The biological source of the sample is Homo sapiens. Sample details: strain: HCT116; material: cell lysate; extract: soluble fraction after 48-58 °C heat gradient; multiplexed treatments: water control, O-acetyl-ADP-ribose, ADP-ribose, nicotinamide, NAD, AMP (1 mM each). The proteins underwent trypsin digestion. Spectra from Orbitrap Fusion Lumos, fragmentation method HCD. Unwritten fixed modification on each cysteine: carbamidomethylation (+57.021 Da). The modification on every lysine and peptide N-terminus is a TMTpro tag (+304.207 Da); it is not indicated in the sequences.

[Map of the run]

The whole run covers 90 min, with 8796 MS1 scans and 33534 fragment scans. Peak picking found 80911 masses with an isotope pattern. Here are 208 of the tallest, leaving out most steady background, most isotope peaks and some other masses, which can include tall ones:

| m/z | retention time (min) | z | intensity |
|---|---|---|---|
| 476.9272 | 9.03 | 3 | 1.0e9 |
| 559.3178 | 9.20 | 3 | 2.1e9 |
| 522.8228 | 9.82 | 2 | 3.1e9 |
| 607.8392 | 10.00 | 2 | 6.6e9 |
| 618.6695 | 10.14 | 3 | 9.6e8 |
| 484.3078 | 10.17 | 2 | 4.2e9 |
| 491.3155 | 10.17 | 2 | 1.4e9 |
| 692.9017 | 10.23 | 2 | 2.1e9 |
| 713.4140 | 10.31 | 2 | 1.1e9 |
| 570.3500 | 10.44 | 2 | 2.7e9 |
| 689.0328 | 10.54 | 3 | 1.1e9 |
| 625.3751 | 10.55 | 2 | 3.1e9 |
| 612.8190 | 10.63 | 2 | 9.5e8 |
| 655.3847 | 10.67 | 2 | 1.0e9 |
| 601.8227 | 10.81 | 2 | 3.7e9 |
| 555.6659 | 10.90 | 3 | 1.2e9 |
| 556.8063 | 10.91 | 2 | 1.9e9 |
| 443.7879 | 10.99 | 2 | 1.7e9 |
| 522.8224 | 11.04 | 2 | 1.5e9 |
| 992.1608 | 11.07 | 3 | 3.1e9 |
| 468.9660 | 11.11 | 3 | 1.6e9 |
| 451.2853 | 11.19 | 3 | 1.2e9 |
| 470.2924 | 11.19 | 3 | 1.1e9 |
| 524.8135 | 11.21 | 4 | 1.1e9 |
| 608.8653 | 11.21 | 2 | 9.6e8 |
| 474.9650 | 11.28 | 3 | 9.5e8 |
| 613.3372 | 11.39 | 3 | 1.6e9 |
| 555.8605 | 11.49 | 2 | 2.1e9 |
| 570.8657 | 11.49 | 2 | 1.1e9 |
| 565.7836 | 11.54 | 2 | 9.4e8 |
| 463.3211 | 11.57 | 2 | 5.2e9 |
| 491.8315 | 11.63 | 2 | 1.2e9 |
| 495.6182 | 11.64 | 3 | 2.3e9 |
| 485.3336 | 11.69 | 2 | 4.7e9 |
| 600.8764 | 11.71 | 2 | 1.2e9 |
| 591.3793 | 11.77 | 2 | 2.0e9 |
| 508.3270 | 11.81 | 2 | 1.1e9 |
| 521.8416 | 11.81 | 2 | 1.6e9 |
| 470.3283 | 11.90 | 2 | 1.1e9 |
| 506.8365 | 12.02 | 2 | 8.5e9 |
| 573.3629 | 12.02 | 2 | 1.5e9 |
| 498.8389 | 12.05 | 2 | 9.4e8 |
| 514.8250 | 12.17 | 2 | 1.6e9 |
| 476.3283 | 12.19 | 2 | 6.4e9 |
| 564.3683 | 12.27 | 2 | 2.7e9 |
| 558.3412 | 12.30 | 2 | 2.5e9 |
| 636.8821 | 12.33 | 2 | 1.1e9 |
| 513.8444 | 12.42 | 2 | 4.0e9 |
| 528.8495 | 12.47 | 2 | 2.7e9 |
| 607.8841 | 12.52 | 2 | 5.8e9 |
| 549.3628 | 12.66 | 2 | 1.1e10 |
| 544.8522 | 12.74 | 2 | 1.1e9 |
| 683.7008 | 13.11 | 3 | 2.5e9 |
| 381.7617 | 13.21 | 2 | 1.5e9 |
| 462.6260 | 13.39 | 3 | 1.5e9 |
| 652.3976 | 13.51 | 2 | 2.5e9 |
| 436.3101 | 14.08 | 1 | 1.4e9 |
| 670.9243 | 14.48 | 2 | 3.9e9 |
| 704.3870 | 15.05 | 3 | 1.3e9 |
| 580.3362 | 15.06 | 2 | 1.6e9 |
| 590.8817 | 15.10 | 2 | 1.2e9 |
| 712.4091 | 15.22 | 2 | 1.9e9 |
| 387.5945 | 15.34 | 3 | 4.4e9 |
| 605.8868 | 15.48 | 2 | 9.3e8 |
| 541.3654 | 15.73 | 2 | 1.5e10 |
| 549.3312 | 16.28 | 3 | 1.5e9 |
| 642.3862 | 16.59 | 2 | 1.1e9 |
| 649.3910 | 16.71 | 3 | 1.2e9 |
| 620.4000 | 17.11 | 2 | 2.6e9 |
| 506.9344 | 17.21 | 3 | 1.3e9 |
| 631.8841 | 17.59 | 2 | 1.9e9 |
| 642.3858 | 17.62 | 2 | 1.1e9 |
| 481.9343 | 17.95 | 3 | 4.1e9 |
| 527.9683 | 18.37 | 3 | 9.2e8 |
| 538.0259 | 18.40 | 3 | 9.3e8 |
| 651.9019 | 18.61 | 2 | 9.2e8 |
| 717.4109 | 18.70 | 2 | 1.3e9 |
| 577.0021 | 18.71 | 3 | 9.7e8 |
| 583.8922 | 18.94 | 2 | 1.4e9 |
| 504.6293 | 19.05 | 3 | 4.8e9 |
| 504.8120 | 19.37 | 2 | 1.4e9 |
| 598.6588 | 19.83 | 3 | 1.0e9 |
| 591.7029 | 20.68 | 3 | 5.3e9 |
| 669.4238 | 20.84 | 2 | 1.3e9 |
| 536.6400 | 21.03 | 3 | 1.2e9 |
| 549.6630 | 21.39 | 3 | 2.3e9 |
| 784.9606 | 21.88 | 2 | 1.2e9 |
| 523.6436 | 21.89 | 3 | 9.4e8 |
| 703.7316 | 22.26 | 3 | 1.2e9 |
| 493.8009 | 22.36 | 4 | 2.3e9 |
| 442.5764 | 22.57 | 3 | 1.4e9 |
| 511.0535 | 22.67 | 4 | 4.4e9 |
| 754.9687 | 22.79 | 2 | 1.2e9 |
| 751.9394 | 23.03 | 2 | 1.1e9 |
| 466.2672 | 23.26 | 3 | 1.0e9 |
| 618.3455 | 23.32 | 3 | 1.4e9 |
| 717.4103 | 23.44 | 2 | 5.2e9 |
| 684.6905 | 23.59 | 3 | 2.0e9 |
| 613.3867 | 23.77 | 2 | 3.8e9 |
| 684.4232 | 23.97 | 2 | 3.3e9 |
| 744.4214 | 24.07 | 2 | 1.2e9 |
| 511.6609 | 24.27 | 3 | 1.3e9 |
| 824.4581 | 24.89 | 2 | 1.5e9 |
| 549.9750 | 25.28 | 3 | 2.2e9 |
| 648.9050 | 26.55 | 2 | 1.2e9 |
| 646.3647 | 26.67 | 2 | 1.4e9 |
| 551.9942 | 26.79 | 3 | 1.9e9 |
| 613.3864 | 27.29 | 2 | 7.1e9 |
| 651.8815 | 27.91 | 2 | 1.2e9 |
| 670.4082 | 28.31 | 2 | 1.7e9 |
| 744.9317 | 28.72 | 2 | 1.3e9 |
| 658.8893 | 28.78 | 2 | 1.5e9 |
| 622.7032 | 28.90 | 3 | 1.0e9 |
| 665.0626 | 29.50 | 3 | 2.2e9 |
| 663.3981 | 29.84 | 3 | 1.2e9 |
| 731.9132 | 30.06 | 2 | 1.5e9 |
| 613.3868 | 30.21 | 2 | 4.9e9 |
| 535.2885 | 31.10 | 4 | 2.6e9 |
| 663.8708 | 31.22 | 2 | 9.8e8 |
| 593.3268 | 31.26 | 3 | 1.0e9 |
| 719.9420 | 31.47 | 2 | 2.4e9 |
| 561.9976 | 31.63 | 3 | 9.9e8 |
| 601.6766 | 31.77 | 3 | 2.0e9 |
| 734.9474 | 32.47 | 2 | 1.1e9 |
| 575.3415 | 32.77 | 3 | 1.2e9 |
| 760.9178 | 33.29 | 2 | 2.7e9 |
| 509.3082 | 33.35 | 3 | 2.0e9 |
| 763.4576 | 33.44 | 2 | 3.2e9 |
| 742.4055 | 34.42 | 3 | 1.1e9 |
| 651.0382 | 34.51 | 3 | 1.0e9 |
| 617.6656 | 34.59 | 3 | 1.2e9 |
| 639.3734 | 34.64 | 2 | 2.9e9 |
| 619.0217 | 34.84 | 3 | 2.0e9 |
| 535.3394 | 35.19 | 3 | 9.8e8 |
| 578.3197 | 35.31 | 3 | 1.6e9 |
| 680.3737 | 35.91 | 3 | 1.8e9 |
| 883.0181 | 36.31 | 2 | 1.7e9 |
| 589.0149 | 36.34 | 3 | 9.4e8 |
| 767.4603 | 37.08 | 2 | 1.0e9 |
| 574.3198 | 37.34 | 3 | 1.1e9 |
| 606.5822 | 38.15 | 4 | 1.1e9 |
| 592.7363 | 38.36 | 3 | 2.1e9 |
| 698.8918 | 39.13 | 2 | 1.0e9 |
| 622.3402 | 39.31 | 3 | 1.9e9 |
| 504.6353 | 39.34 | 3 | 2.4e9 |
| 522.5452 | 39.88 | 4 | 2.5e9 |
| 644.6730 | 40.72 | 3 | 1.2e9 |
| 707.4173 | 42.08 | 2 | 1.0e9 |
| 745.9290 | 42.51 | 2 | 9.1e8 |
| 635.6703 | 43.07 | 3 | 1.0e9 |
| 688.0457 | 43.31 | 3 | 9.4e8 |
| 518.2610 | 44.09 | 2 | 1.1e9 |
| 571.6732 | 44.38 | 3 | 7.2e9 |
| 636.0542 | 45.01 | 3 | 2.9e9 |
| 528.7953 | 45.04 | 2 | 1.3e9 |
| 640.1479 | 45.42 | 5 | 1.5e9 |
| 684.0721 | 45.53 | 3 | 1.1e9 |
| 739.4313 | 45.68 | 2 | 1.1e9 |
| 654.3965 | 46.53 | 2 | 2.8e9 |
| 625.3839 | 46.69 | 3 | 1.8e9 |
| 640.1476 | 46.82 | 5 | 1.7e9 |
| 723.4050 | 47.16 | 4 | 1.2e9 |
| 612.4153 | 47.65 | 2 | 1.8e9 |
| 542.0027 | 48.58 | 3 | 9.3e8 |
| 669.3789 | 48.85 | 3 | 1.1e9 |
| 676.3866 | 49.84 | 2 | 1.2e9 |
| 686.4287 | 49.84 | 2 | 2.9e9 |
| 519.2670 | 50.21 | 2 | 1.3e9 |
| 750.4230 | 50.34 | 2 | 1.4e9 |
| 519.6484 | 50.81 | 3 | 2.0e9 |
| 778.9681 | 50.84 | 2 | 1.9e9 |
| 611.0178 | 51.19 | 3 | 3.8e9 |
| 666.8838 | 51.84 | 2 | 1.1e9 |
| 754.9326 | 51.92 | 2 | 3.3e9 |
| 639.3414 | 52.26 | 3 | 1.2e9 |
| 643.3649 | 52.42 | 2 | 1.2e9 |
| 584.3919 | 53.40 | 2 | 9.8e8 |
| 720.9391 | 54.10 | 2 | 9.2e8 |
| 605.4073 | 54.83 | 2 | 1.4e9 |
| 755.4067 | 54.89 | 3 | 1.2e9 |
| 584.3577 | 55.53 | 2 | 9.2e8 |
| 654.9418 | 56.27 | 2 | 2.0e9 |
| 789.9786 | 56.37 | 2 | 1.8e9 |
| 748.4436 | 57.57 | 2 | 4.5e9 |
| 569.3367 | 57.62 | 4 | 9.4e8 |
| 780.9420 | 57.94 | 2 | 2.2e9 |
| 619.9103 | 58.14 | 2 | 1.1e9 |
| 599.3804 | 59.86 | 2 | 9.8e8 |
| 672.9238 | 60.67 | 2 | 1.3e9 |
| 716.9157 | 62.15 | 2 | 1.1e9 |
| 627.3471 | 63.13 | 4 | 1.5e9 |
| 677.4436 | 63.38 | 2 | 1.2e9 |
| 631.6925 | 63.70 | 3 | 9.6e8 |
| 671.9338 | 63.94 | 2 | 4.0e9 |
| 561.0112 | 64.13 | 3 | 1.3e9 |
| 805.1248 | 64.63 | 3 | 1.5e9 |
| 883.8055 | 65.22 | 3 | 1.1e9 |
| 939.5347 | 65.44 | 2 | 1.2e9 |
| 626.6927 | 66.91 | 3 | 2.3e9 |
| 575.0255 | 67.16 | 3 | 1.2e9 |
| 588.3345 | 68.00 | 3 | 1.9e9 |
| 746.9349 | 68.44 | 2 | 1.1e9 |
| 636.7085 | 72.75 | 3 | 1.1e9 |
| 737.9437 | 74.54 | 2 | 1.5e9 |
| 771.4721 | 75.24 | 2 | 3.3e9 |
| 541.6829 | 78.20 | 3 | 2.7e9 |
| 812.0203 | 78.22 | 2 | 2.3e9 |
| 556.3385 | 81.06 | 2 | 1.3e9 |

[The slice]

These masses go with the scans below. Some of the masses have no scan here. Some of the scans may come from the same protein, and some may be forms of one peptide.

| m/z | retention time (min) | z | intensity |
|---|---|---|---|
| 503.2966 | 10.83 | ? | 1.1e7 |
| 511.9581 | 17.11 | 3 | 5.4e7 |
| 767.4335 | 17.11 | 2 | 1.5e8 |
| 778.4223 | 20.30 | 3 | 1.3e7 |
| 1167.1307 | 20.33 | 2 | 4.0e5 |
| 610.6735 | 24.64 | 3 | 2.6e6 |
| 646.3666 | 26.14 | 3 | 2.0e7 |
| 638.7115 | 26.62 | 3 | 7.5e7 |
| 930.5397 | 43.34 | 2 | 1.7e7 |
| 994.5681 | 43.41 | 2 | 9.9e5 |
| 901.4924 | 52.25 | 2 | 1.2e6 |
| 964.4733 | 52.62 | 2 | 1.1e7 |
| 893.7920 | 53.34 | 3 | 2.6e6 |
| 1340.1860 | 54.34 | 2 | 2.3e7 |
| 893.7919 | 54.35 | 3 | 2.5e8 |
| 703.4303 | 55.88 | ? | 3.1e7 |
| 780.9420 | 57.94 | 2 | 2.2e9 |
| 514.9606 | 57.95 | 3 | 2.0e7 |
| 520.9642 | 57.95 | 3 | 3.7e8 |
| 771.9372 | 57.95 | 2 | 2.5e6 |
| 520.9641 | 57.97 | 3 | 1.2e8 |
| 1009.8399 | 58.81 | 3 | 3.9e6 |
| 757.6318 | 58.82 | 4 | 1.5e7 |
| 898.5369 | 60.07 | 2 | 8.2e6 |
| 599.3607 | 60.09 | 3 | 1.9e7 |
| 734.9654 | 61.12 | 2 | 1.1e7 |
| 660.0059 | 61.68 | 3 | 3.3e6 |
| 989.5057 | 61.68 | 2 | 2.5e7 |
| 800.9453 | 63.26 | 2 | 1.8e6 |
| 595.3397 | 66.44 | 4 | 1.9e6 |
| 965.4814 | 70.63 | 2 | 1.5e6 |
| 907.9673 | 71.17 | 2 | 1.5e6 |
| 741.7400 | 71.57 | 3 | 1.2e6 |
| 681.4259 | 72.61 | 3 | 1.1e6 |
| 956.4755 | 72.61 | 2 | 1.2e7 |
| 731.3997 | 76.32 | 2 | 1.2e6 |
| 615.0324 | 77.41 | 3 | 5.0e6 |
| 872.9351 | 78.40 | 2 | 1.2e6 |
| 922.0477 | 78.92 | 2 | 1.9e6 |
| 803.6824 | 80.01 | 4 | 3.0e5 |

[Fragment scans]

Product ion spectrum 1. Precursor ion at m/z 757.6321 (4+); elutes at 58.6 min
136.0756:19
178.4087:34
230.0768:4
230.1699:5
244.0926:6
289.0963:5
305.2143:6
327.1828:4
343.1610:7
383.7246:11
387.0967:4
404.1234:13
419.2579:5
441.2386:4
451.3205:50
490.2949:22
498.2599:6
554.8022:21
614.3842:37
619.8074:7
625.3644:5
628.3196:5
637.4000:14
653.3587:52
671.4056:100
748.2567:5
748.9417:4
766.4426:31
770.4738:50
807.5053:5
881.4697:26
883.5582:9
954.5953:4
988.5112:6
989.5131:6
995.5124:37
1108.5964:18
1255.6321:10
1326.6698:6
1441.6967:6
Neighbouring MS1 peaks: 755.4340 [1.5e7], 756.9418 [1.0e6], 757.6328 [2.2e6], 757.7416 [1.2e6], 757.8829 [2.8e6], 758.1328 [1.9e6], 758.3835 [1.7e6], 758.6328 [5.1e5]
Peak assignments:
  136.0756 imm Y
  230.0768 internal DN
  244.0926 internal QD
  289.0963 internal CQ
  305.2143 intact tag
  343.1610 internal IDN
  404.1234 internal CQD
  419.2579 b_1
  451.3205 y_1
  490.2949 b_2
  614.3842 y_2
  625.3644 a_3
  653.3587 b_3
  671.4056 y_3
  766.4426 b_4
  770.4738 y_4
  881.4697 b_5
  883.5582 y_5
  954.5953 y_6
  995.5124 b_6
  1108.5964 b_7
  1255.6321 b_8
  1326.6698 b_9
  1441.6967 b_10
Assignment: NAYIDNLM(ox)ADGTCQDAAIVGYK, 99%

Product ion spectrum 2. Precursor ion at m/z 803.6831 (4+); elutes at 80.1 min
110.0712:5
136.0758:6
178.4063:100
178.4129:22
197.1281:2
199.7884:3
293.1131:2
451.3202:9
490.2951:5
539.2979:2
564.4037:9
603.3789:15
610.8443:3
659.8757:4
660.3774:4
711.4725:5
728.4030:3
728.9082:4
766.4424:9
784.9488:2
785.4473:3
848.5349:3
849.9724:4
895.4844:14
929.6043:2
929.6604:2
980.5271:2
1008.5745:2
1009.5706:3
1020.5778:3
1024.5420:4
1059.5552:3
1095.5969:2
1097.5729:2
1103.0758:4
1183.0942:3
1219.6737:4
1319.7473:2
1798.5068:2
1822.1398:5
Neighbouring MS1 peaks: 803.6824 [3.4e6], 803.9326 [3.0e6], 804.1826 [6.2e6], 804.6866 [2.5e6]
Peak assignments:
  110.0712 imm H
  136.0758 imm Y
  451.3202 y_1
  490.2951 b_2
  564.4037 y_2
  603.3789 b_3
  659.8757 y_9^2+
  660.3774 y_9^2+ M+1
  711.4725 y_3
  728.4030 y_10^2+
  728.9082 y_10^2+ M+1
  766.4424 b_4
  784.9488 y_11^2+
  785.4473 y_11^2+ M+1
  848.5349 y_4
  895.4844 b_5
  1008.5745 b_6
  1009.5706 b_6 M+1
  1020.5778 y_6
  1095.5969 b_7
  1219.6737 y_8
Assignment: QGLYELSASNFELHVAQGDHFIK, 99%

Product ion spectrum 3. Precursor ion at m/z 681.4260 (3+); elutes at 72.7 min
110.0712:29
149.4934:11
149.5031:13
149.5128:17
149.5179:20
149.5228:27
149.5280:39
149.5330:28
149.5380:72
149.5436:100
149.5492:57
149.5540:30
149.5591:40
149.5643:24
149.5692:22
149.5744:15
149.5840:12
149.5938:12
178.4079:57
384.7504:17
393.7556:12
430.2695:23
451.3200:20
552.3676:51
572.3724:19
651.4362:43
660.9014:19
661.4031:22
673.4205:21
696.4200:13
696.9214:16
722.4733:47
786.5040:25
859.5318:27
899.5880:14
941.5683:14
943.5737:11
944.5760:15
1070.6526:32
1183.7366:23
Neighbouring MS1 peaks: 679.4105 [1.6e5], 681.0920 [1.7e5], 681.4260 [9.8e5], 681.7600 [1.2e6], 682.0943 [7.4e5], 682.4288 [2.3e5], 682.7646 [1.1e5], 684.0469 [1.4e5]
Peak assignments:
  110.0712 imm H
  430.2695 y_5^2+
  451.3200 y_1
  552.3676 y_2
  572.3724 b_3
  651.4362 y_3
  660.9014 b_10^2+
  661.4031 b_10^2+ M+1
  673.4205 b_4
  696.4200 b_11^2+
  696.9214 b_11^2+ M+1
  722.4733 y_4
  786.5040 b_5
  859.5318 y_5
  899.5880 b_6
  1070.6526 b_8
  1183.7366 b_9
Assignment: PAVTLLGNIHAVTK, 99%

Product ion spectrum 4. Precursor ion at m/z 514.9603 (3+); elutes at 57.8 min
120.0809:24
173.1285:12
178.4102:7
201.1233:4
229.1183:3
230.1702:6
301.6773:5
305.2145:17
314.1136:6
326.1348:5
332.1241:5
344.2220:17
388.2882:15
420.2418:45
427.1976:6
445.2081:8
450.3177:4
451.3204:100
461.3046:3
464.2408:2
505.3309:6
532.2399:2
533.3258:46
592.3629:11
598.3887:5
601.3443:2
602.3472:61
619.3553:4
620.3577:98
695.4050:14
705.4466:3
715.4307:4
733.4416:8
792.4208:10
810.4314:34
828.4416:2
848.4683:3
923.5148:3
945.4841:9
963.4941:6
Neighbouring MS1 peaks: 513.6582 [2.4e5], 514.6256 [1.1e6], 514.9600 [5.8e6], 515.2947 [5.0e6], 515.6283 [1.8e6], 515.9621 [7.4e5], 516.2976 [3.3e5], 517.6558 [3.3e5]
Peak assignments:
  120.0809 imm F
  173.1285 internal LS-CO
  201.1233 internal LS
  229.1183 internal LD
  305.2145 intact tag
  326.1348 internal LDD(-h2o)
  420.2418 b_1
  451.3204 y_1
  505.3309 a_2
  533.3258 b_2
  592.3629 a_3
  598.3887 y_2
  602.3472 b_3-H2O
  620.3577 b_3
  695.4050 y_3
  705.4466 a_4
  715.4307 b_4-H2O
  733.4416 b_4
  792.4208 y_4-H2O
  810.4314 y_4
  848.4683 b_5
  923.5148 y_5
  945.4841 b_6
Assignment: DLSLDD(-h2o)FK, 90%

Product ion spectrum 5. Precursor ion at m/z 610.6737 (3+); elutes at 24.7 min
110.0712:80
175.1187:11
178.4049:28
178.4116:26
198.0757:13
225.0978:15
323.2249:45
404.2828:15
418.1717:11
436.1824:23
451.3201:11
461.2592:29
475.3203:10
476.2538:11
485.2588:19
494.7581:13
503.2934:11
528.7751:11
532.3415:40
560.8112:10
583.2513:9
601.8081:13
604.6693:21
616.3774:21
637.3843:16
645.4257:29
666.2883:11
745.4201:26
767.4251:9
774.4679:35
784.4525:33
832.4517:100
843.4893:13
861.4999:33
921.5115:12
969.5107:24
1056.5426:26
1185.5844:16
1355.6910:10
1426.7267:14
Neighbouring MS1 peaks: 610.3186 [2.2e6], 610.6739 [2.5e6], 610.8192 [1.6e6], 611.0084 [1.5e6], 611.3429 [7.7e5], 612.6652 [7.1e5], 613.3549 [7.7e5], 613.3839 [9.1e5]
Peak assignments:
  110.0712 imm H
  175.1187 y_1
  225.0978 internal SH
  404.2828 b_1
  475.3203 b_2
  476.2538 y_8-H2O^2+
  485.2588 y_8^2+
  503.2934 y_4
  528.7751 y_9^2+
  532.3415 b_3
  604.6693 precursor-H2O^3+
  616.3774 y_5
  645.4257 b_4
  745.4201 y_6
  774.4679 b_5
  832.4517 y_7
  843.4893 b_6-H2O
  861.4999 b_6
  969.5107 y_8
  1056.5426 y_9
  1185.5844 y_10
  1355.6910 y_12
  1426.7267 y_13
Assignment: VAGIESHSELQISR, 99%

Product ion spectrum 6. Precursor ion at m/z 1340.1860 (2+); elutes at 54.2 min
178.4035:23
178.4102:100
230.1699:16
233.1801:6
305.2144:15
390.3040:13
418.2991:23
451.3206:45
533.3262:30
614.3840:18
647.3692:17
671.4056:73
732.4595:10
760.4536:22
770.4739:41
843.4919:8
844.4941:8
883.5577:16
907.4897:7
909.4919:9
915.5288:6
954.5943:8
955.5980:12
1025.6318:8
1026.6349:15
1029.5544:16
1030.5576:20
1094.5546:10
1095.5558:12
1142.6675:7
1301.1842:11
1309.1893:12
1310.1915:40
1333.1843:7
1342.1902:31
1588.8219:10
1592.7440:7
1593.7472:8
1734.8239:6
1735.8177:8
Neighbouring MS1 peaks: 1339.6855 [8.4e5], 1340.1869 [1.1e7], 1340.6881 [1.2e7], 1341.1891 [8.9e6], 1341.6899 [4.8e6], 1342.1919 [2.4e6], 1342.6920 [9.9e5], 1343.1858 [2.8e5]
Against scan 1, this peptide measures about 348.14 Da lighter. Shared peaks include scan 1's y_1, y_2, y_3, y_4, y_5 and y_6. Shifted by that mass: that scan's b_4 to 418.2991 (b_1 here), b_5 to 533.3262 (b_2 here), b_6 to 647.3692 (b_3 here), b_7 to 760.4536 (b_4 here), b_8 to 907.4897 (b_5 here).
Peak assignments:
  305.2144 intact tag
  390.3040 a_1
  418.2991 b_1
  451.3206 y_1
  533.3262 b_2
  614.3840 y_2
  647.3692 b_3
  671.4056 y_3
  732.4595 a_4
  760.4536 b_4
  770.4739 y_4
  843.4919 b_5-CH4SO
  844.4941 b_5-CH4SO M+1
  883.5577 y_5
  907.4897 b_5
  954.5943 y_6
  1025.6318 y_7
  1029.5544 b_7-CH4SO
  1030.5576 b_7-CH4SO M+1
Assignment: IDNLM(ox)ADGTCQDAAIVGYK, 99%

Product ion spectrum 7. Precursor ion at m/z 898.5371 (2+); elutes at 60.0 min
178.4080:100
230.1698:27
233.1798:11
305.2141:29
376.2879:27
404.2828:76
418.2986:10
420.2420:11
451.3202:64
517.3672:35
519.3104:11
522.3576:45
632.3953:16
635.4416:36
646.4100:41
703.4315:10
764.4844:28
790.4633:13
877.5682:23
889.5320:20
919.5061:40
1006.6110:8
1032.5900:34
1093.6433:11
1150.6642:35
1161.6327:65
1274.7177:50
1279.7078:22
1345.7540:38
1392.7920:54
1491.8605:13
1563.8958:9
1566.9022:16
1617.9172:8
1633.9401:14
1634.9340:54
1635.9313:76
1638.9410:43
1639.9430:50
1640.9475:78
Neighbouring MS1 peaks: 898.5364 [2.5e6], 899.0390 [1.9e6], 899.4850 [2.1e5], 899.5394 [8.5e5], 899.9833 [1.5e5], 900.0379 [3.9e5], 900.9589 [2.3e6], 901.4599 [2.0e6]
Peak assignments:
  305.2141 intact tag
  376.2879 a_1
  404.2828 b_1
  451.3202 y_1
  517.3672 b_2
  522.3576 y_2
  635.4416 y_3
  646.4100 b_3
  703.4315 b_4
  764.4844 y_4
  790.4633 b_5
  877.5682 y_5
  889.5320 precursor-H2O^2+
  919.5061 b_6
  1006.6110 y_6
  1032.5900 b_7
  1093.6433 y_7
  1150.6642 y_8
  1161.6327 b_8
  1274.7177 b_9
  1279.7078 y_9
  1345.7540 b_10
  1392.7920 y_10
Assignment: VLEGSELELAK, 99%

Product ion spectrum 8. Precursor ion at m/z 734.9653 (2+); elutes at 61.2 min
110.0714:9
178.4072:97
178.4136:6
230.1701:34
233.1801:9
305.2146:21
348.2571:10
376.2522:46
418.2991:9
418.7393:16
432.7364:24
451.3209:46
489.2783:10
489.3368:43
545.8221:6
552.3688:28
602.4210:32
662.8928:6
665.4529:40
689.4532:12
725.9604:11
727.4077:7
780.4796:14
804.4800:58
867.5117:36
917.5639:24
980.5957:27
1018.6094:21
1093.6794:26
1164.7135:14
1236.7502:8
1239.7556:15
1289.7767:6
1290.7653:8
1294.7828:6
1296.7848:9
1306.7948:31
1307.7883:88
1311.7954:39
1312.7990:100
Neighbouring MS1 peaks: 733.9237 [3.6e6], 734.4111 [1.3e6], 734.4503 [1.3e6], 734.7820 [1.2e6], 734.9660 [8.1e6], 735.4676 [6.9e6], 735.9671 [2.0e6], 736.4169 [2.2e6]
Peak assignments:
  305.2146 intact tag
  348.2571 a_1
  376.2522 b_1
  451.3209 y_1
  489.3368 b_2
  552.3688 y_2
  602.4210 b_3
  665.4529 y_3
  689.4532 b_4
  725.9604 precursor-H2O^2+
  780.4796 y_4
  804.4800 b_5
  867.5117 y_5
  917.5639 b_6
  980.5957 y_6
  1018.6094 b_7
  1093.6794 y_7
Assignment: ALLSDLTK, 99%

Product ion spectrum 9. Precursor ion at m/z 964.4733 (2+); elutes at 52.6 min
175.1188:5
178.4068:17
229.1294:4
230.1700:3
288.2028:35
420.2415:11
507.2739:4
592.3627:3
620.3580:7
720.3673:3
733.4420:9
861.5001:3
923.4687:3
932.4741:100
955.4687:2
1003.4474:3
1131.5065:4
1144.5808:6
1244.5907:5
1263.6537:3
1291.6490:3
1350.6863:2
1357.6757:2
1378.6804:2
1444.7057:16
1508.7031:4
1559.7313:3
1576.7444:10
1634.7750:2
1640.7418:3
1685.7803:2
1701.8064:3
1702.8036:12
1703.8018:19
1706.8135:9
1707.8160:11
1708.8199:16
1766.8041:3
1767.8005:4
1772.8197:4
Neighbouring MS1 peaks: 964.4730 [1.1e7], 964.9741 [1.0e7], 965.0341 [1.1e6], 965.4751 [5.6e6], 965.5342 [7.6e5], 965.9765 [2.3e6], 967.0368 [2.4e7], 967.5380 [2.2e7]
Peak assignments:
  175.1188 y_1
  288.2028 y_2
  420.2415 b_1
  507.2739 b_2
  592.3627 a_3
  620.3580 b_3
  720.3673 y_6-CH4SO
  733.4420 b_4
  861.5001 b_5
  932.4741 precursor-CH4SO^2+
  955.4687 precursor-H2O^2+
  1003.4474 y_9-CH4SO
  1131.5065 y_10-CH4SO
  1144.5808 b_8
  1244.5907 y_11-CH4SO
  1263.6537 a_9
  1291.6490 b_9
  1350.6863 a_10
  1357.6757 y_12-CH4SO
  1378.6804 b_10
  1444.7057 y_13-CH4SO
  1508.7031 y_13
  1576.7444 b_12-CH4SO
  1640.7418 b_12
Assignment: DSLLQD(-h2o)GEFSM(ox)DLR, 55%; or DSLLQDGE(-h2o)FSM(ox)DLR, 30%
The fragments leave the site open.

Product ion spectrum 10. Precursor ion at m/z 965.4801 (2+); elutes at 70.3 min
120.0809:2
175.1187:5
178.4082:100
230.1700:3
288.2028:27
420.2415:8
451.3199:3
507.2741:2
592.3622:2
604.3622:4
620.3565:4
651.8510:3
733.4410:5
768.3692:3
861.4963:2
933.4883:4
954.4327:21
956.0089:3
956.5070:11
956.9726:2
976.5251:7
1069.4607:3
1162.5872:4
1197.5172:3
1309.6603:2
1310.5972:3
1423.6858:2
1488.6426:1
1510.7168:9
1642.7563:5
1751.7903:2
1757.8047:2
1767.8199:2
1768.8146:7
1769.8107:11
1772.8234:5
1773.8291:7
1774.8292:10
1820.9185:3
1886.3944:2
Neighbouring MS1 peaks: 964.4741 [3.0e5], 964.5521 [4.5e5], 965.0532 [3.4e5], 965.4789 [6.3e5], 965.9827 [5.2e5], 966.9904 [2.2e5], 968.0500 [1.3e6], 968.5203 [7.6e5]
Peak assignments:
  120.0809 imm F
  175.1187 y_1
  288.2028 y_2
  420.2415 b_1
  507.2741 b_2
  592.3622 a_3
  620.3565 b_3
  733.4410 b_4
  768.3692 y_6
  861.4963 b_5
  954.4327 y_8
  956.9726 precursor-NH3^2+
  976.5251 b_6
  1069.4607 y_9
  1162.5872 b_8
  1197.5172 y_10
  1309.6603 b_9
  1310.5972 y_11
  1423.6858 y_12
  1510.7168 y_13
  1642.7563 b_12
Assignment: DSLLQDGEFSMDLR, 99%

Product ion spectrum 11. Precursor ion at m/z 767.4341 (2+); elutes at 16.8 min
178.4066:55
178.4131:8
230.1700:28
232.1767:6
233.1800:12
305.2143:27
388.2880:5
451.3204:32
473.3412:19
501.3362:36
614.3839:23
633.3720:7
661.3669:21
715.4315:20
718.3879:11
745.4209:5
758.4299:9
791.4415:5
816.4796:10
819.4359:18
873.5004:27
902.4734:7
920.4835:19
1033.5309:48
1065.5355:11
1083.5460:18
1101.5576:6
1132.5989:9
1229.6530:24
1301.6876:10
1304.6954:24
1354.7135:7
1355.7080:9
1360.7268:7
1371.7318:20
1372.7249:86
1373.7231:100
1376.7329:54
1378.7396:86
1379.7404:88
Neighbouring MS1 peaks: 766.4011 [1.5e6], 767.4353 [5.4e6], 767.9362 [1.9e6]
Peak assignments:
  305.2143 intact tag
  451.3204 y_1
  473.3412 a_2
  501.3362 b_2
  614.3839 y_2
  633.3720 a_3
  661.3669 b_3
  715.4315 y_3
  718.3879 b_4
  758.4299 precursor-H2O^2+
  791.4415 a_5
  816.4796 y_4
  819.4359 b_5
  873.5004 y_5
  902.4734 b_6-H2O
  920.4835 b_6
  1033.5309 y_6
  1065.5355 b_7-H2O
  1083.5460 b_7
  1132.5989 y_7
Assignment: PVCGTTYK, 99%

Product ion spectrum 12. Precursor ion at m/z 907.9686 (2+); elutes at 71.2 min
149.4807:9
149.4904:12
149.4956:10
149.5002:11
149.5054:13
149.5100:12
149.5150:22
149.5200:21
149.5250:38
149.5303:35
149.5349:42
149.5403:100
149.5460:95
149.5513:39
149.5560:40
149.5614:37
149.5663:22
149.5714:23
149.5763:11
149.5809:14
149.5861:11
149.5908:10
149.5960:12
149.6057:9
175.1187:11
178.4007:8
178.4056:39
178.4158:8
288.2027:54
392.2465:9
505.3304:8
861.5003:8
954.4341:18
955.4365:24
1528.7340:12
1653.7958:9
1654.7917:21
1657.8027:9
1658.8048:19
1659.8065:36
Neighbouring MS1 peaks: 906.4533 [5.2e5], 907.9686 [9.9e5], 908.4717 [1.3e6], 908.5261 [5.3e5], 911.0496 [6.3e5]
Against scan 10, the neutral mass is about 115.02 Da lighter. The peaks in common include that scan's y_1, y_2 and y_8. Shifted by that mass: scan 10's b_2 to 392.2465 (b_1 here), b_3 to 505.3304 (b_2 here), b_6 to 861.5003 (b_5 here).
Peak assignments:
  175.1187 y_1
  288.2027 y_2
  392.2465 b_1
  505.3304 b_2
  861.5003 b_5
  954.4341 y_8
Assignment: SLLQDGEFSMDLR, 75%

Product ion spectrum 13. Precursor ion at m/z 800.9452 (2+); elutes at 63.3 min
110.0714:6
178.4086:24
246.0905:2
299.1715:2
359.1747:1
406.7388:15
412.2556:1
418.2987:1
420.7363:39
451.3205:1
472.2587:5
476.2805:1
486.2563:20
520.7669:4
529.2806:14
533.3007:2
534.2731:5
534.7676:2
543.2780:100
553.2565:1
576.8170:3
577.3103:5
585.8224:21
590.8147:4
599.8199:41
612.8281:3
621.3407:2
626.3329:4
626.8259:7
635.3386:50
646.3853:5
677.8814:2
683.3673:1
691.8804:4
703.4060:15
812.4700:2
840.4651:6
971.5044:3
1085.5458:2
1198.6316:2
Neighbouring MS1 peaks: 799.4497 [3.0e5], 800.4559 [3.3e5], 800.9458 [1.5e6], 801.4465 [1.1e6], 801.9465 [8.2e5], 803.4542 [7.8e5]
Peak assignments:
  110.0714 imm H
  246.0905 internal MN
  299.1715 internal NIA
  359.1747 internal MNI
  412.2556 internal NIAL
  420.7363 b_6^2+
  476.2805 b_2
  486.2563 b_7^2+
  533.3007 b_3
  534.2731 b_8-H2O^2+
  534.7676 b_8-NH3^2+
  543.2780 b_8^2+
  590.8147 b_9-H2O^2+
  599.8199 b_9^2+
  626.3329 b_10-H2O^2+
  626.8259 b_10-NH3^2+
  635.3386 b_10^2+
  646.3853 b_4
  683.3673 b_11-NH3^2+
  691.8804 b_11^2+
  703.4060 b_5
  812.4700 a_6
  840.4651 b_6
  971.5044 b_7
  1085.5458 b_8
  1198.6316 b_9
Assignment: NGGLGHMNIALLS, 99%

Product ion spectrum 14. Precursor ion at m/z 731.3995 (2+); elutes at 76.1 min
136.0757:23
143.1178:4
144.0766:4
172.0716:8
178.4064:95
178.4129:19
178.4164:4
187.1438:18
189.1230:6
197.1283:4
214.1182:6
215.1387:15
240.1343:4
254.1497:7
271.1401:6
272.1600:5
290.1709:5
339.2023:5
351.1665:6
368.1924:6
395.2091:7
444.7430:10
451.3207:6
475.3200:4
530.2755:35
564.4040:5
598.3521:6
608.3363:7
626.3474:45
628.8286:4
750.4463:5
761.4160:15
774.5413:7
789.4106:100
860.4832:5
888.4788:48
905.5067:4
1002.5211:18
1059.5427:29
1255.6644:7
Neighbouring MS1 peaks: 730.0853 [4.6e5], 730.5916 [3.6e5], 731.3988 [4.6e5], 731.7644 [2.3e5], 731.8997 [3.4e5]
Peak assignments:
  136.0757 imm Y
  144.0766 internal NG-CO
  172.0716 internal NG
  187.1438 internal LT-CO
  189.1230 y_2
  197.1283 internal LT-H2O
  214.1182 internal VN
  215.1387 internal LT
  271.1401 internal VNG
  272.1600 y_3-H2O
  290.1709 y_3
  598.3521 a_3
  608.3363 b_3-H2O
  626.3474 b_3
  761.4160 a_4
  789.4106 b_4
  860.4832 a_5
  888.4788 b_5
  1002.5211 b_6
  1059.5427 b_7
  1255.6644 b_9-H2O
Assignment: SSFYVNGLTLG, 99%

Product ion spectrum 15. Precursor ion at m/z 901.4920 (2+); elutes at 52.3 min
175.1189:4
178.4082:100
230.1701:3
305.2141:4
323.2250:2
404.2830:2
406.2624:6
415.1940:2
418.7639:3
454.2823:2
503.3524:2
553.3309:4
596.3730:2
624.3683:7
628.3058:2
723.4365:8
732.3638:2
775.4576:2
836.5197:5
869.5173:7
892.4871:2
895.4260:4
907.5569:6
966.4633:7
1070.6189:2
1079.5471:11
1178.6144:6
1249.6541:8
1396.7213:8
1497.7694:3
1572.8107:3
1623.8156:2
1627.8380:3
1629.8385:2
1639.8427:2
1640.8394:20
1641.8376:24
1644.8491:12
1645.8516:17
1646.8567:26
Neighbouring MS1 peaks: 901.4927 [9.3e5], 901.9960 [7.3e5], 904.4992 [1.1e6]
Peak assignments:
  175.1189 y_1
  305.2141 intact tag
  406.2624 b_1
  415.1940 y_3-NH3
  553.3309 b_2
  596.3730 a_3
  624.3683 b_3
  628.3058 y_5-NH3
  723.4365 b_4
  732.3638 y_6
  836.5197 b_5
  892.4871 precursor-H2O^2+
  895.4260 y_7
  907.5569 b_6
  966.4633 y_8
  1070.6189 b_7
  1079.5471 y_9
  1178.6144 y_10
  1249.6541 y_11
  1396.7213 y_12
Assignment: TFAVLAYSNVQER, 99%

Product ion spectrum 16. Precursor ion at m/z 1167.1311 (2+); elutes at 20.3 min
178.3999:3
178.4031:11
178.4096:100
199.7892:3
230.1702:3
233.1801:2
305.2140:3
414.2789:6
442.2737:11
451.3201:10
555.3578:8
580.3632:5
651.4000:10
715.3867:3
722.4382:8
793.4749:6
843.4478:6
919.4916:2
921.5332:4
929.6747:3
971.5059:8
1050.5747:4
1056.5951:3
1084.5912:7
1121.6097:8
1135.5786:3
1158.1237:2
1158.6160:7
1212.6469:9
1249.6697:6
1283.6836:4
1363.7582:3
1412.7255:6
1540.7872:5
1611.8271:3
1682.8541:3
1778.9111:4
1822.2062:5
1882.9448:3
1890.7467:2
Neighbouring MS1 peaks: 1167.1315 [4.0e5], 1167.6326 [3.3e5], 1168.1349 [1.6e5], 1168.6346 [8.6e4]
Peak assignments:
  305.2140 intact tag
  414.2789 a_1
  442.2737 b_1
  451.3201 y_1
  555.3578 b_2
  580.3632 y_2
  651.4000 y_3
  715.3867 b_3
  722.4382 y_4
  793.4749 y_5
  843.4478 b_4
  921.5332 y_6
  971.5059 b_5
  1050.5747 y_7
  1056.5951 a_6
  1084.5912 b_6
  1121.6097 y_8
  1158.1237 precursor-H2O^2+
  1158.6160 precursor-NH3^2+
  1212.6469 b_7
  1249.6697 y_9
  1283.6836 b_8
  1412.7255 b_9
  1540.7872 b_10
  1611.8271 b_11
  1682.8541 b_12
  1778.9111 y_13
  1882.9448 b_14
Assignment: HLCQQLQAEQAAAEK, 99%

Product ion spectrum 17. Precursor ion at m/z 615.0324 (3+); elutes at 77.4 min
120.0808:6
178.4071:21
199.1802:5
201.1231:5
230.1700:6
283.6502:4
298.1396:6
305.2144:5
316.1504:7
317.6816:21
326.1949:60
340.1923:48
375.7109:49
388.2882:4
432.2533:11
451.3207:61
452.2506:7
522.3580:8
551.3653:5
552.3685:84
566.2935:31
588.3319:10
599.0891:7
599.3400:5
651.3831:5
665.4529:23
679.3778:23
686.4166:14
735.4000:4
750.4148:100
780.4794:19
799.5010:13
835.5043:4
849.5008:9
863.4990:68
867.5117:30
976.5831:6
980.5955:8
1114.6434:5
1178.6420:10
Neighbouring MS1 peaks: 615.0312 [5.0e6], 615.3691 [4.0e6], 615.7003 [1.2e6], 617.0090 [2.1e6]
Against scan 8, the neutral mass is about 374.16 Da heavier. Recurring here: scan 8's y_1, y_2, y_3, y_4, y_5 and y_6. Moved by the same mass: scan 8's b_1 to 750.4148 (b_4 here), b_2 to 863.4990 (b_5 here), b_3 to 976.5831 (b_6 here), b_5 to 1178.6420 (b_8 here).
Peak assignments:
  201.1231 internal LS
  298.1396 internal LSD-H2O
  305.2144 intact tag
  316.1504 internal LSD
  451.3207 y_1
  452.2506 b_1
  552.3685 y_2
  566.2935 b_2
  651.3831 a_3
  665.4529 y_3
  679.3778 b_3
  686.4166 b_4-CH4SO
  750.4148 b_4
  780.4794 y_4
  799.5010 b_5-CH4SO
  835.5043 a_5
  849.5008 y_5-H2O
  863.4990 b_5
  867.5117 y_5
  976.5831 b_6
  980.5955 y_6
  1114.6434 b_8-CH4SO
  1178.6420 b_8
Assignment: M(ox)NIALLSDLTK, 99%

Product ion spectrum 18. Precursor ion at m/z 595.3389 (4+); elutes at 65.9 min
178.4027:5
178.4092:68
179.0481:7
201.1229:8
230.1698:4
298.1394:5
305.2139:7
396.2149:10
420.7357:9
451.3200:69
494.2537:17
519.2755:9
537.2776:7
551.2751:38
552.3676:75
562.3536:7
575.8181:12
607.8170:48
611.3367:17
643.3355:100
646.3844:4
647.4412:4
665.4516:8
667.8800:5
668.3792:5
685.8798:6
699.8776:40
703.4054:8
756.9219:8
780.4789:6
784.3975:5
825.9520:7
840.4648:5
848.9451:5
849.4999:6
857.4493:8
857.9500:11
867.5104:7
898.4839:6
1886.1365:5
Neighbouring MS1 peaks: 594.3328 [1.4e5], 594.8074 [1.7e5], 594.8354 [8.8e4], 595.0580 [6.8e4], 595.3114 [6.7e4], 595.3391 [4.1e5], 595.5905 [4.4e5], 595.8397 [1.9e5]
Relative to scan 17, the neutral mass is about 535.25 Da heavier. Recurring here: scan 17's y_1, y_2, y_3, y_4 and y_5.
Peak assignments:
  201.1229 internal LS
  305.2139 intact tag
  420.7357 b_6^2+
  451.3200 y_1
  494.2537 b_7^2+
  551.2751 b_8^2+
  552.3676 y_2
  607.8170 b_9^2+
  643.3355 b_10^2+
  646.3844 b_4
  647.4412 y_3-H2O
  665.4516 y_3
  699.8776 b_11^2+
  703.4054 b_5
  780.4789 y_4
  840.4648 b_6
  849.4999 y_5-H2O
  857.4493 b_14^2+
  857.9500 b_14^2+ M+1
  867.5104 y_5
Assignment: NGGLGHM(ox)NIALLSDLTK, 99%

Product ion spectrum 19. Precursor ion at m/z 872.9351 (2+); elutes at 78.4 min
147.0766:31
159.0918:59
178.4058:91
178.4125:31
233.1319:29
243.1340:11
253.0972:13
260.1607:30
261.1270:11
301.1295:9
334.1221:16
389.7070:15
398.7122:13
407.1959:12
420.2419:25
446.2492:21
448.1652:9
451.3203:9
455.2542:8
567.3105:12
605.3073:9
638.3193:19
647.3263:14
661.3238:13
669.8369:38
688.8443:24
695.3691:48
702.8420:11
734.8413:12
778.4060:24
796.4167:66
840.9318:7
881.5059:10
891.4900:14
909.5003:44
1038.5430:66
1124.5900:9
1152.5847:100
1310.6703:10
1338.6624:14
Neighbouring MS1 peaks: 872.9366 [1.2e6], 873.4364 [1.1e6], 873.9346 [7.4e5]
Peak assignments:
  147.0766 y_1
  159.0918 imm W
  233.1319 internal M(ox)L-CO
  243.1340 y_2-NH3
  260.1607 y_2
  261.1270 internal M(ox)L
  301.1295 internal NW
  334.1221 internal WM(ox)
  407.1959 y_3
  420.2419 b_1
  448.1652 internal NWM(ox)
  567.3105 b_2
  695.3691 b_3
  778.4060 b_4-H2O
  796.4167 b_4
  840.9318 precursor-CH4SO^2+
  881.5059 a_5
  891.4900 b_5-H2O
  909.5003 b_5
  1038.5430 b_6
  1124.5900 a_7
  1152.5847 b_7
  1310.6703 a_8
  1338.6624 b_8
Assignment: DFQTLENWM(ox)LQ, 99%

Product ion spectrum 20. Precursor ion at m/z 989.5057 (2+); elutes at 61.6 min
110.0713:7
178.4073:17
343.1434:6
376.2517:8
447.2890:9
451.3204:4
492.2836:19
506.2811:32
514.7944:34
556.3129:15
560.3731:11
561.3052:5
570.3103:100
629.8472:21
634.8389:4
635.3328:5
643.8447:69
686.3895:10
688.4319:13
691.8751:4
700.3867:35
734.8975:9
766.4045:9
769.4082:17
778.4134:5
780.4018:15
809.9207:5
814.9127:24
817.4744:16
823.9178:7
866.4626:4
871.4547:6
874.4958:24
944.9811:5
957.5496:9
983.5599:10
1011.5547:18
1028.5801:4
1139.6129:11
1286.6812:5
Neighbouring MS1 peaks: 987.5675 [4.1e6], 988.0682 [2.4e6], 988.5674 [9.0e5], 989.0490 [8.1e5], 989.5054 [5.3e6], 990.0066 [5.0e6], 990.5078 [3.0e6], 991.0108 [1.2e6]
Peak assignments:
  110.0713 imm H
  376.2517 b_1
  447.2890 b_2
  506.2811 b_7^2+
  560.3731 b_3
  561.3052 b_8-H2O^2+
  570.3103 b_8^2+
  634.8389 b_9-H2O^2+
  635.3328 b_9-NH3^2+
  643.8447 b_9^2+
  688.4319 b_4
  691.8751 b_10-NH3^2+
  700.3867 b_10^2+
  780.4018 b_11^2+
  814.9127 b_12-H2O^2+
  817.4744 b_5
  823.9178 b_12^2+
  871.4547 b_13-H2O^2+
  874.4958 b_6
  944.9811 b_14^2+
  983.5599 a_7
  1011.5547 b_7
  1139.6129 b_8
  1286.6812 b_9
Assignment: AALQEGHQFLCSIEA, 99%

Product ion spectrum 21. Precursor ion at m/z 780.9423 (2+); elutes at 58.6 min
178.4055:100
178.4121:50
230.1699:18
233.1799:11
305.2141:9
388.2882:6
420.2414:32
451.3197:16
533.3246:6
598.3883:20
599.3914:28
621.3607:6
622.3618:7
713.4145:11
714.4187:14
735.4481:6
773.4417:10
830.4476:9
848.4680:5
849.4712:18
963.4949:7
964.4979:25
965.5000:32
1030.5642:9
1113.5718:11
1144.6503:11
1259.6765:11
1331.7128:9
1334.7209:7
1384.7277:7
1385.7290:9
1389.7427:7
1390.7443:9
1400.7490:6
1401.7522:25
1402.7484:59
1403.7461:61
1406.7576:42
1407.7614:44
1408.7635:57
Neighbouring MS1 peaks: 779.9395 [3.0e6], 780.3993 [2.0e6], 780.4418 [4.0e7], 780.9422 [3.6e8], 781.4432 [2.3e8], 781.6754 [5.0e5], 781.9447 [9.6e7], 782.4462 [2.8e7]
Compared with scan 4, the neutral mass is about 18.01 Da heavier. The peaks in common include scan 4's b_1, b_2, b_5, y_1 and y_2. Moved by the same mass: scan 4's b_6 to 963.4949, y_3 to 713.4145.
Peak assignments:
  305.2141 intact tag
  420.2414 b_1
  451.3197 y_1
  533.3246 b_2
  598.3883 y_2
  713.4145 y_3
  848.4680 b_5
  963.4949 b_6
Assignment: DLSLDDFK, 90%

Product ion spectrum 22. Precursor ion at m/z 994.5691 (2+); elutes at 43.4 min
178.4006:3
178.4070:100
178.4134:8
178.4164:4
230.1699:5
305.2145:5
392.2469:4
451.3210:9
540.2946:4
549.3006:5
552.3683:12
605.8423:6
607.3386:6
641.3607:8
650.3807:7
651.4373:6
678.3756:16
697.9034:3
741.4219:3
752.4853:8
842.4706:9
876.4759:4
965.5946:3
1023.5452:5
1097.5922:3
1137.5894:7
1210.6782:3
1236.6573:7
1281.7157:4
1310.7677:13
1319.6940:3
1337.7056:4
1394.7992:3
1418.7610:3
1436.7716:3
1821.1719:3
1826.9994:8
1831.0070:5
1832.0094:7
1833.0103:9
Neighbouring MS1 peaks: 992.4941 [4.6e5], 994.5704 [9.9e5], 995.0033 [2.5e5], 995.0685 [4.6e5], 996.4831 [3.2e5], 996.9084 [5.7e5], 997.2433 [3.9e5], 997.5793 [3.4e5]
Peak assignments:
  305.2145 intact tag
  392.2469 b_1
  451.3210 y_1
  552.3683 y_2
  607.3386 b_4
  650.3807 a_5
  651.4373 y_3
  678.3756 b_5
  752.4853 y_4
  876.4759 b_7
  965.5946 y_6
  1023.5452 b_8
  1137.5894 b_9
  1236.6573 b_10
  1310.7677 y_9
  1319.6940 b_11-H2O
  1337.7056 b_11
  1418.7610 b_12-H2O
  1436.7716 b_12
Assignment: STGGAPTFNVTVTK, 99%

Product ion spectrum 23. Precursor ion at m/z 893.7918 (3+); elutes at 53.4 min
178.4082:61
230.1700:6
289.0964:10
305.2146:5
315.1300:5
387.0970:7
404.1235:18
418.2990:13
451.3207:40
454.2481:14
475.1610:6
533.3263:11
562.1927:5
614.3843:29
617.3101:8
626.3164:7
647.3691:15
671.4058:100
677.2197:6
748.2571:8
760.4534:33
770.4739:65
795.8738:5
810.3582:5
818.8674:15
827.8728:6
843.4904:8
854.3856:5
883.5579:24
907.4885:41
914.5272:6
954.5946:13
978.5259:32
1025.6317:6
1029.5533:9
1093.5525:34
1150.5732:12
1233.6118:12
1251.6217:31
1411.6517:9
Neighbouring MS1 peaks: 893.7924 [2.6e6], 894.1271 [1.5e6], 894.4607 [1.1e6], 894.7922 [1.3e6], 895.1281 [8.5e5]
Same neutral mass as scan 6, in a different charge state. Shared peaks include that scan's b_5, y_1, y_2, y_3, y_4, y_5, y_6 and y_7.
Peak assignments:
  289.0964 internal CQ
  305.2146 intact tag
  315.1300 internal QDA
  404.1235 internal CQD
  418.2990 b_1
  451.3207 y_1
  475.1610 internal CQDA
  533.3263 b_2
  614.3843 y_2
  647.3691 b_3
  671.4058 y_3
  760.4534 b_4
  770.4739 y_4
  843.4904 b_5-CH4SO
  883.5579 y_5
  907.4885 b_5
  914.5272 b_6-CH4SO
  954.5946 y_6
  978.5259 b_6
  1025.6317 y_7
  1029.5533 b_7-CH4SO
  1093.5525 b_7
  1150.5732 b_8
  1233.6118 b_9-H2O
  1251.6217 b_9
  1411.6517 b_10
Assignment: IDNLM(ox)ADGTCQDAAIVGYK, 99%

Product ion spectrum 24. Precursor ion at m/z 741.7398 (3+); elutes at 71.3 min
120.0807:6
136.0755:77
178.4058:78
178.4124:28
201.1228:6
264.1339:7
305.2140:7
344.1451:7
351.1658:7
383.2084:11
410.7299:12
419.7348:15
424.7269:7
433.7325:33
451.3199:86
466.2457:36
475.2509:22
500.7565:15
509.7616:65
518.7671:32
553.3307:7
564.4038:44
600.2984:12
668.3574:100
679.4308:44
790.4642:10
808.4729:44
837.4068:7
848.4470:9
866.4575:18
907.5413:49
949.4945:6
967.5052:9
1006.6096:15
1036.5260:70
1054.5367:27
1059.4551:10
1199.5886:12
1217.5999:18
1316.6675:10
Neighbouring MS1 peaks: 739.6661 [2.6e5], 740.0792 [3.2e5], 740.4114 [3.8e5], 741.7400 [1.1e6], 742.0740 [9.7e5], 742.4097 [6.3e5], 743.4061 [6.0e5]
Peak assignments:
  120.0807 imm F
  136.0755 imm Y
  305.2140 intact tag
  344.1451 internal VED
  451.3199 y_1
  553.3307 b_2
  564.4038 y_2
  668.3574 b_3
  679.4308 y_3
  790.4642 y_4-H2O
  808.4729 y_4
  848.4470 b_5-H2O
  866.4575 b_5
  907.5413 y_5
  949.4945 b_6-H2O
  967.5052 b_6
  1006.6096 y_6
  1036.5260 b_7-H2O
  1054.5367 b_7
  1199.5886 b_8-H2O
  1217.5999 b_8
  1316.6675 b_9
Assignment: TFDPTTSYVVEDLK, 99%

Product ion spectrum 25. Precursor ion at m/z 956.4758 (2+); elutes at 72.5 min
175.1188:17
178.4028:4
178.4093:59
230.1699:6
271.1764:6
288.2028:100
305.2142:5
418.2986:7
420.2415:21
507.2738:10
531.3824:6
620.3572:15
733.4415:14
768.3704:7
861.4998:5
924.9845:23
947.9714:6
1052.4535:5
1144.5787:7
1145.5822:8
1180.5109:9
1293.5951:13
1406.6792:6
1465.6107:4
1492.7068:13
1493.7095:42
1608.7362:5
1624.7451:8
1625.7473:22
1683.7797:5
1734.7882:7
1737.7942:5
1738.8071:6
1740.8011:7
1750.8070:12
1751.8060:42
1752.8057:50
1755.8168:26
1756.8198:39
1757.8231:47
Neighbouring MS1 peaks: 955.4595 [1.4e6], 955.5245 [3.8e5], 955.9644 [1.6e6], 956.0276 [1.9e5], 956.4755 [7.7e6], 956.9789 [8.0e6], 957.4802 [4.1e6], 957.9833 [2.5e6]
Compared with scan 10, this peptide measures about 18.01 Da lighter. Recurring here: scan 10's b_1, b_2, b_3, b_4, b_5, y_1, y_2 and y_6. Moved by the same mass: scan 10's b_8 to 1144.5787, b_12 to 1624.7451, y_13 to 1492.7068.
Peak assignments:
  175.1188 y_1
  271.1764 y_2-NH3
  288.2028 y_2
  305.2142 intact tag
  420.2415 b_1
  507.2738 b_2
  620.3572 b_3
  733.4415 b_4
  768.3704 y_6
  861.4998 b_5
  1144.5787 b_8
  1145.5822 b_8 M+1
  1492.7068 y_13
  1624.7451 b_12
Assignment: DSLLQD(-h2o)GEFSMDLR, 55%; or DSLLQDGE(-h2o)FSMDLR, 30%
The fragments leave the site open.

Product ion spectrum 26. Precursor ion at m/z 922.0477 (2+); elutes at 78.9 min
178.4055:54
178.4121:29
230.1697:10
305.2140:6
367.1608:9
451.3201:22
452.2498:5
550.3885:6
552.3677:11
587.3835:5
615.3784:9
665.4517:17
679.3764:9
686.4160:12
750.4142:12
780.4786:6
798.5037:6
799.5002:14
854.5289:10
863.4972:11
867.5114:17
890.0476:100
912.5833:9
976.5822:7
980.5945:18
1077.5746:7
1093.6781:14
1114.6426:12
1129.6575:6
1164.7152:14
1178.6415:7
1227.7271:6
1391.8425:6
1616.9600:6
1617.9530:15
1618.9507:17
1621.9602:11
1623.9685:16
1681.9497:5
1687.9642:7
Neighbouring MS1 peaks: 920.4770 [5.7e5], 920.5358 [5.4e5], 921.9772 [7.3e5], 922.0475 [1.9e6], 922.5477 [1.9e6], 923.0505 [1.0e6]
Same neutral mass as scan 17, at another charge, but 2 min later. The peaks in common include scan 17's b_6, b_8, y_1, y_2, y_3, y_4, y_5 and y_6.
Peak assignments:
  305.2140 intact tag
  451.3201 y_1
  452.2498 b_1
  552.3677 y_2
  615.3784 b_3-CH4SO
  665.4517 y_3
  679.3764 b_3
  686.4160 b_4-CH4SO
  750.4142 b_4
  780.4786 y_4
  799.5002 b_5-CH4SO
  863.4972 b_5
  867.5114 y_5
  890.0476 precursor-CH4SO^2+
  912.5833 b_6-CH4SO
  976.5822 b_6
  980.5945 y_6
  1093.6781 y_7
  1114.6426 b_8-CH4SO
  1164.7152 y_8
  1178.6415 b_8
  1227.7271 b_9-CH4SO
  1391.8425 y_10
Assignment: M(ox)NIALLSDLTK, 99%

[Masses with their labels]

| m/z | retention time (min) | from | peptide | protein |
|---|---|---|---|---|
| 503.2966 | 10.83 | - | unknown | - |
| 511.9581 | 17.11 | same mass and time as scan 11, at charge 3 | PVCGTTYK | CAPRIN1 |
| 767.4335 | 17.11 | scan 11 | PVCGTTYK | CAPRIN1 |
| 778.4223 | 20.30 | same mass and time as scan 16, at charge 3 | HLCQQLQAEQAAAEK | NUMA1 |
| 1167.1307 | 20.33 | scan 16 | HLCQQLQAEQAAAEK | NUMA1 |
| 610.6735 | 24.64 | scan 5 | VAGIESHSELQISR | NUMA1 |
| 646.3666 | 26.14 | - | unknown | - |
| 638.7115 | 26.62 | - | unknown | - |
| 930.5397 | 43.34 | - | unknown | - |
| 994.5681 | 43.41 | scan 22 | STGGAPTFNVTVTK | PFN1 |
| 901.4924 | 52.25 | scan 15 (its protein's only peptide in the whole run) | TFAVLAYSNVQER | CRBN (rests on one peptide) |
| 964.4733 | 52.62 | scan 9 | DSLLQD(-h2o)GEFSM(ox)DLR (site uncertain) | PFN1 |
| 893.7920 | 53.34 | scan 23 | IDNLM(ox)ADGTCQDAAIVGYK | PFN1 |
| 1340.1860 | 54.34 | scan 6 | IDNLM(ox)ADGTCQDAAIVGYK | PFN1 |
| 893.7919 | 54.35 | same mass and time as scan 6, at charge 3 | IDNLM(ox)ADGTCQDAAIVGYK | PFN1 |
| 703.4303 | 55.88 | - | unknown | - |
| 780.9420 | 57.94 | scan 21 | DLSLDDFK | PRDX3 |
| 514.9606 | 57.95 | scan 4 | DLSLDD(-h2o)FK | PRDX3 |
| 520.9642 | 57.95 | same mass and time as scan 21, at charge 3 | DLSLDDFK | PRDX3 |
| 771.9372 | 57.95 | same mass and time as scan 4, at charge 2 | DLSLDD(-h2o)FK | PRDX3 |
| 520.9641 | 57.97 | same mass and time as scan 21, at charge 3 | DLSLDDFK | PRDX3 |
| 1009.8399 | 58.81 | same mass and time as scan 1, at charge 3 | NAYIDNLM(ox)ADGTCQDAAIVGYK | PFN1 |
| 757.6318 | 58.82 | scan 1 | NAYIDNLM(ox)ADGTCQDAAIVGYK | PFN1 |
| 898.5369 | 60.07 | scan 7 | VLEGSELELAK | NUMA1 |
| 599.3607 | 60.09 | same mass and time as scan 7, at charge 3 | VLEGSELELAK | NUMA1 |
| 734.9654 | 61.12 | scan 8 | ALLSDLTK | PRDX3 |
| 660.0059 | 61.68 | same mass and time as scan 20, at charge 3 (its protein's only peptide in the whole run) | AALQEGHQFLCSIEA | NUDT2 (rests on one peptide) |
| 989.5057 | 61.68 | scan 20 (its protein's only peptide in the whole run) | AALQEGHQFLCSIEA | NUDT2 (rests on one peptide) |
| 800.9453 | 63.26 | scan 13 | NGGLGHMNIALLS | PRDX3 |
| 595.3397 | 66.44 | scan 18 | NGGLGHM(ox)NIALLSDLTK | PRDX3 |
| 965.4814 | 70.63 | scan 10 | DSLLQDGEFSMDLR | PFN1 |
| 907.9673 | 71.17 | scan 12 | SLLQDGEFSMDLR (uncertain) | PFN1, if the peptide is right |
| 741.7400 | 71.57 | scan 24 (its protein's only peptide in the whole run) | TFDPTTSYVVEDLK | PTPRS (rests on one peptide) |
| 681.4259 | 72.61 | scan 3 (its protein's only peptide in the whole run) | PAVTLLGNIHAVTK | HACL1 (rests on one peptide) |
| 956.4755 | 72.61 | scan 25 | DSLLQD(-h2o)GEFSMDLR (site uncertain) | PFN1 |
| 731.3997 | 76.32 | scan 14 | SSFYVNGLTLG | PFN1 |
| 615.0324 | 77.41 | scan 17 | M(ox)NIALLSDLTK | PRDX3 |
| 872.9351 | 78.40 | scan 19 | DFQTLENWM(ox)LQ | TXNDC5 |
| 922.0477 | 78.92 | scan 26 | M(ox)NIALLSDLTK | PRDX3 |
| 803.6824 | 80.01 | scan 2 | QGLYELSASNFELHVAQGDHFIK | TXNDC5 |

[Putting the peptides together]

- Scans 1, 6, 9, 10, 14, 22, 23 and 25: 5 peptides of Profilin-1 (PFN1, P07737). These scans cover residues 5-26, 57-67, 76-89 and 92-105 of its 140 residues. Scan 12 may belong here too.
- Scans 2 and 19: 2 peptides of Thioredoxin domain-containing protein 5 (TXNDC5, Q8NBS9). These scans cover residues 156-166 and 189-211 of its 432 residues.
- Scans 4, 8, 13, 17, 18, 21 and 26: 5 peptides of Thioredoxin-dependent peroxide reductase, mitochondrial (PRDX3, P30048). These scans cover residues 84-91 and 150-166 of its 256 residues.
- Scans 5, 7 and 16: 3 peptides of Nuclear mitotic apparatus protein 1 (NUMA1, Q14980). These scans cover residues 87-97, 856-869 and 1365-1379 of its 2115 residues.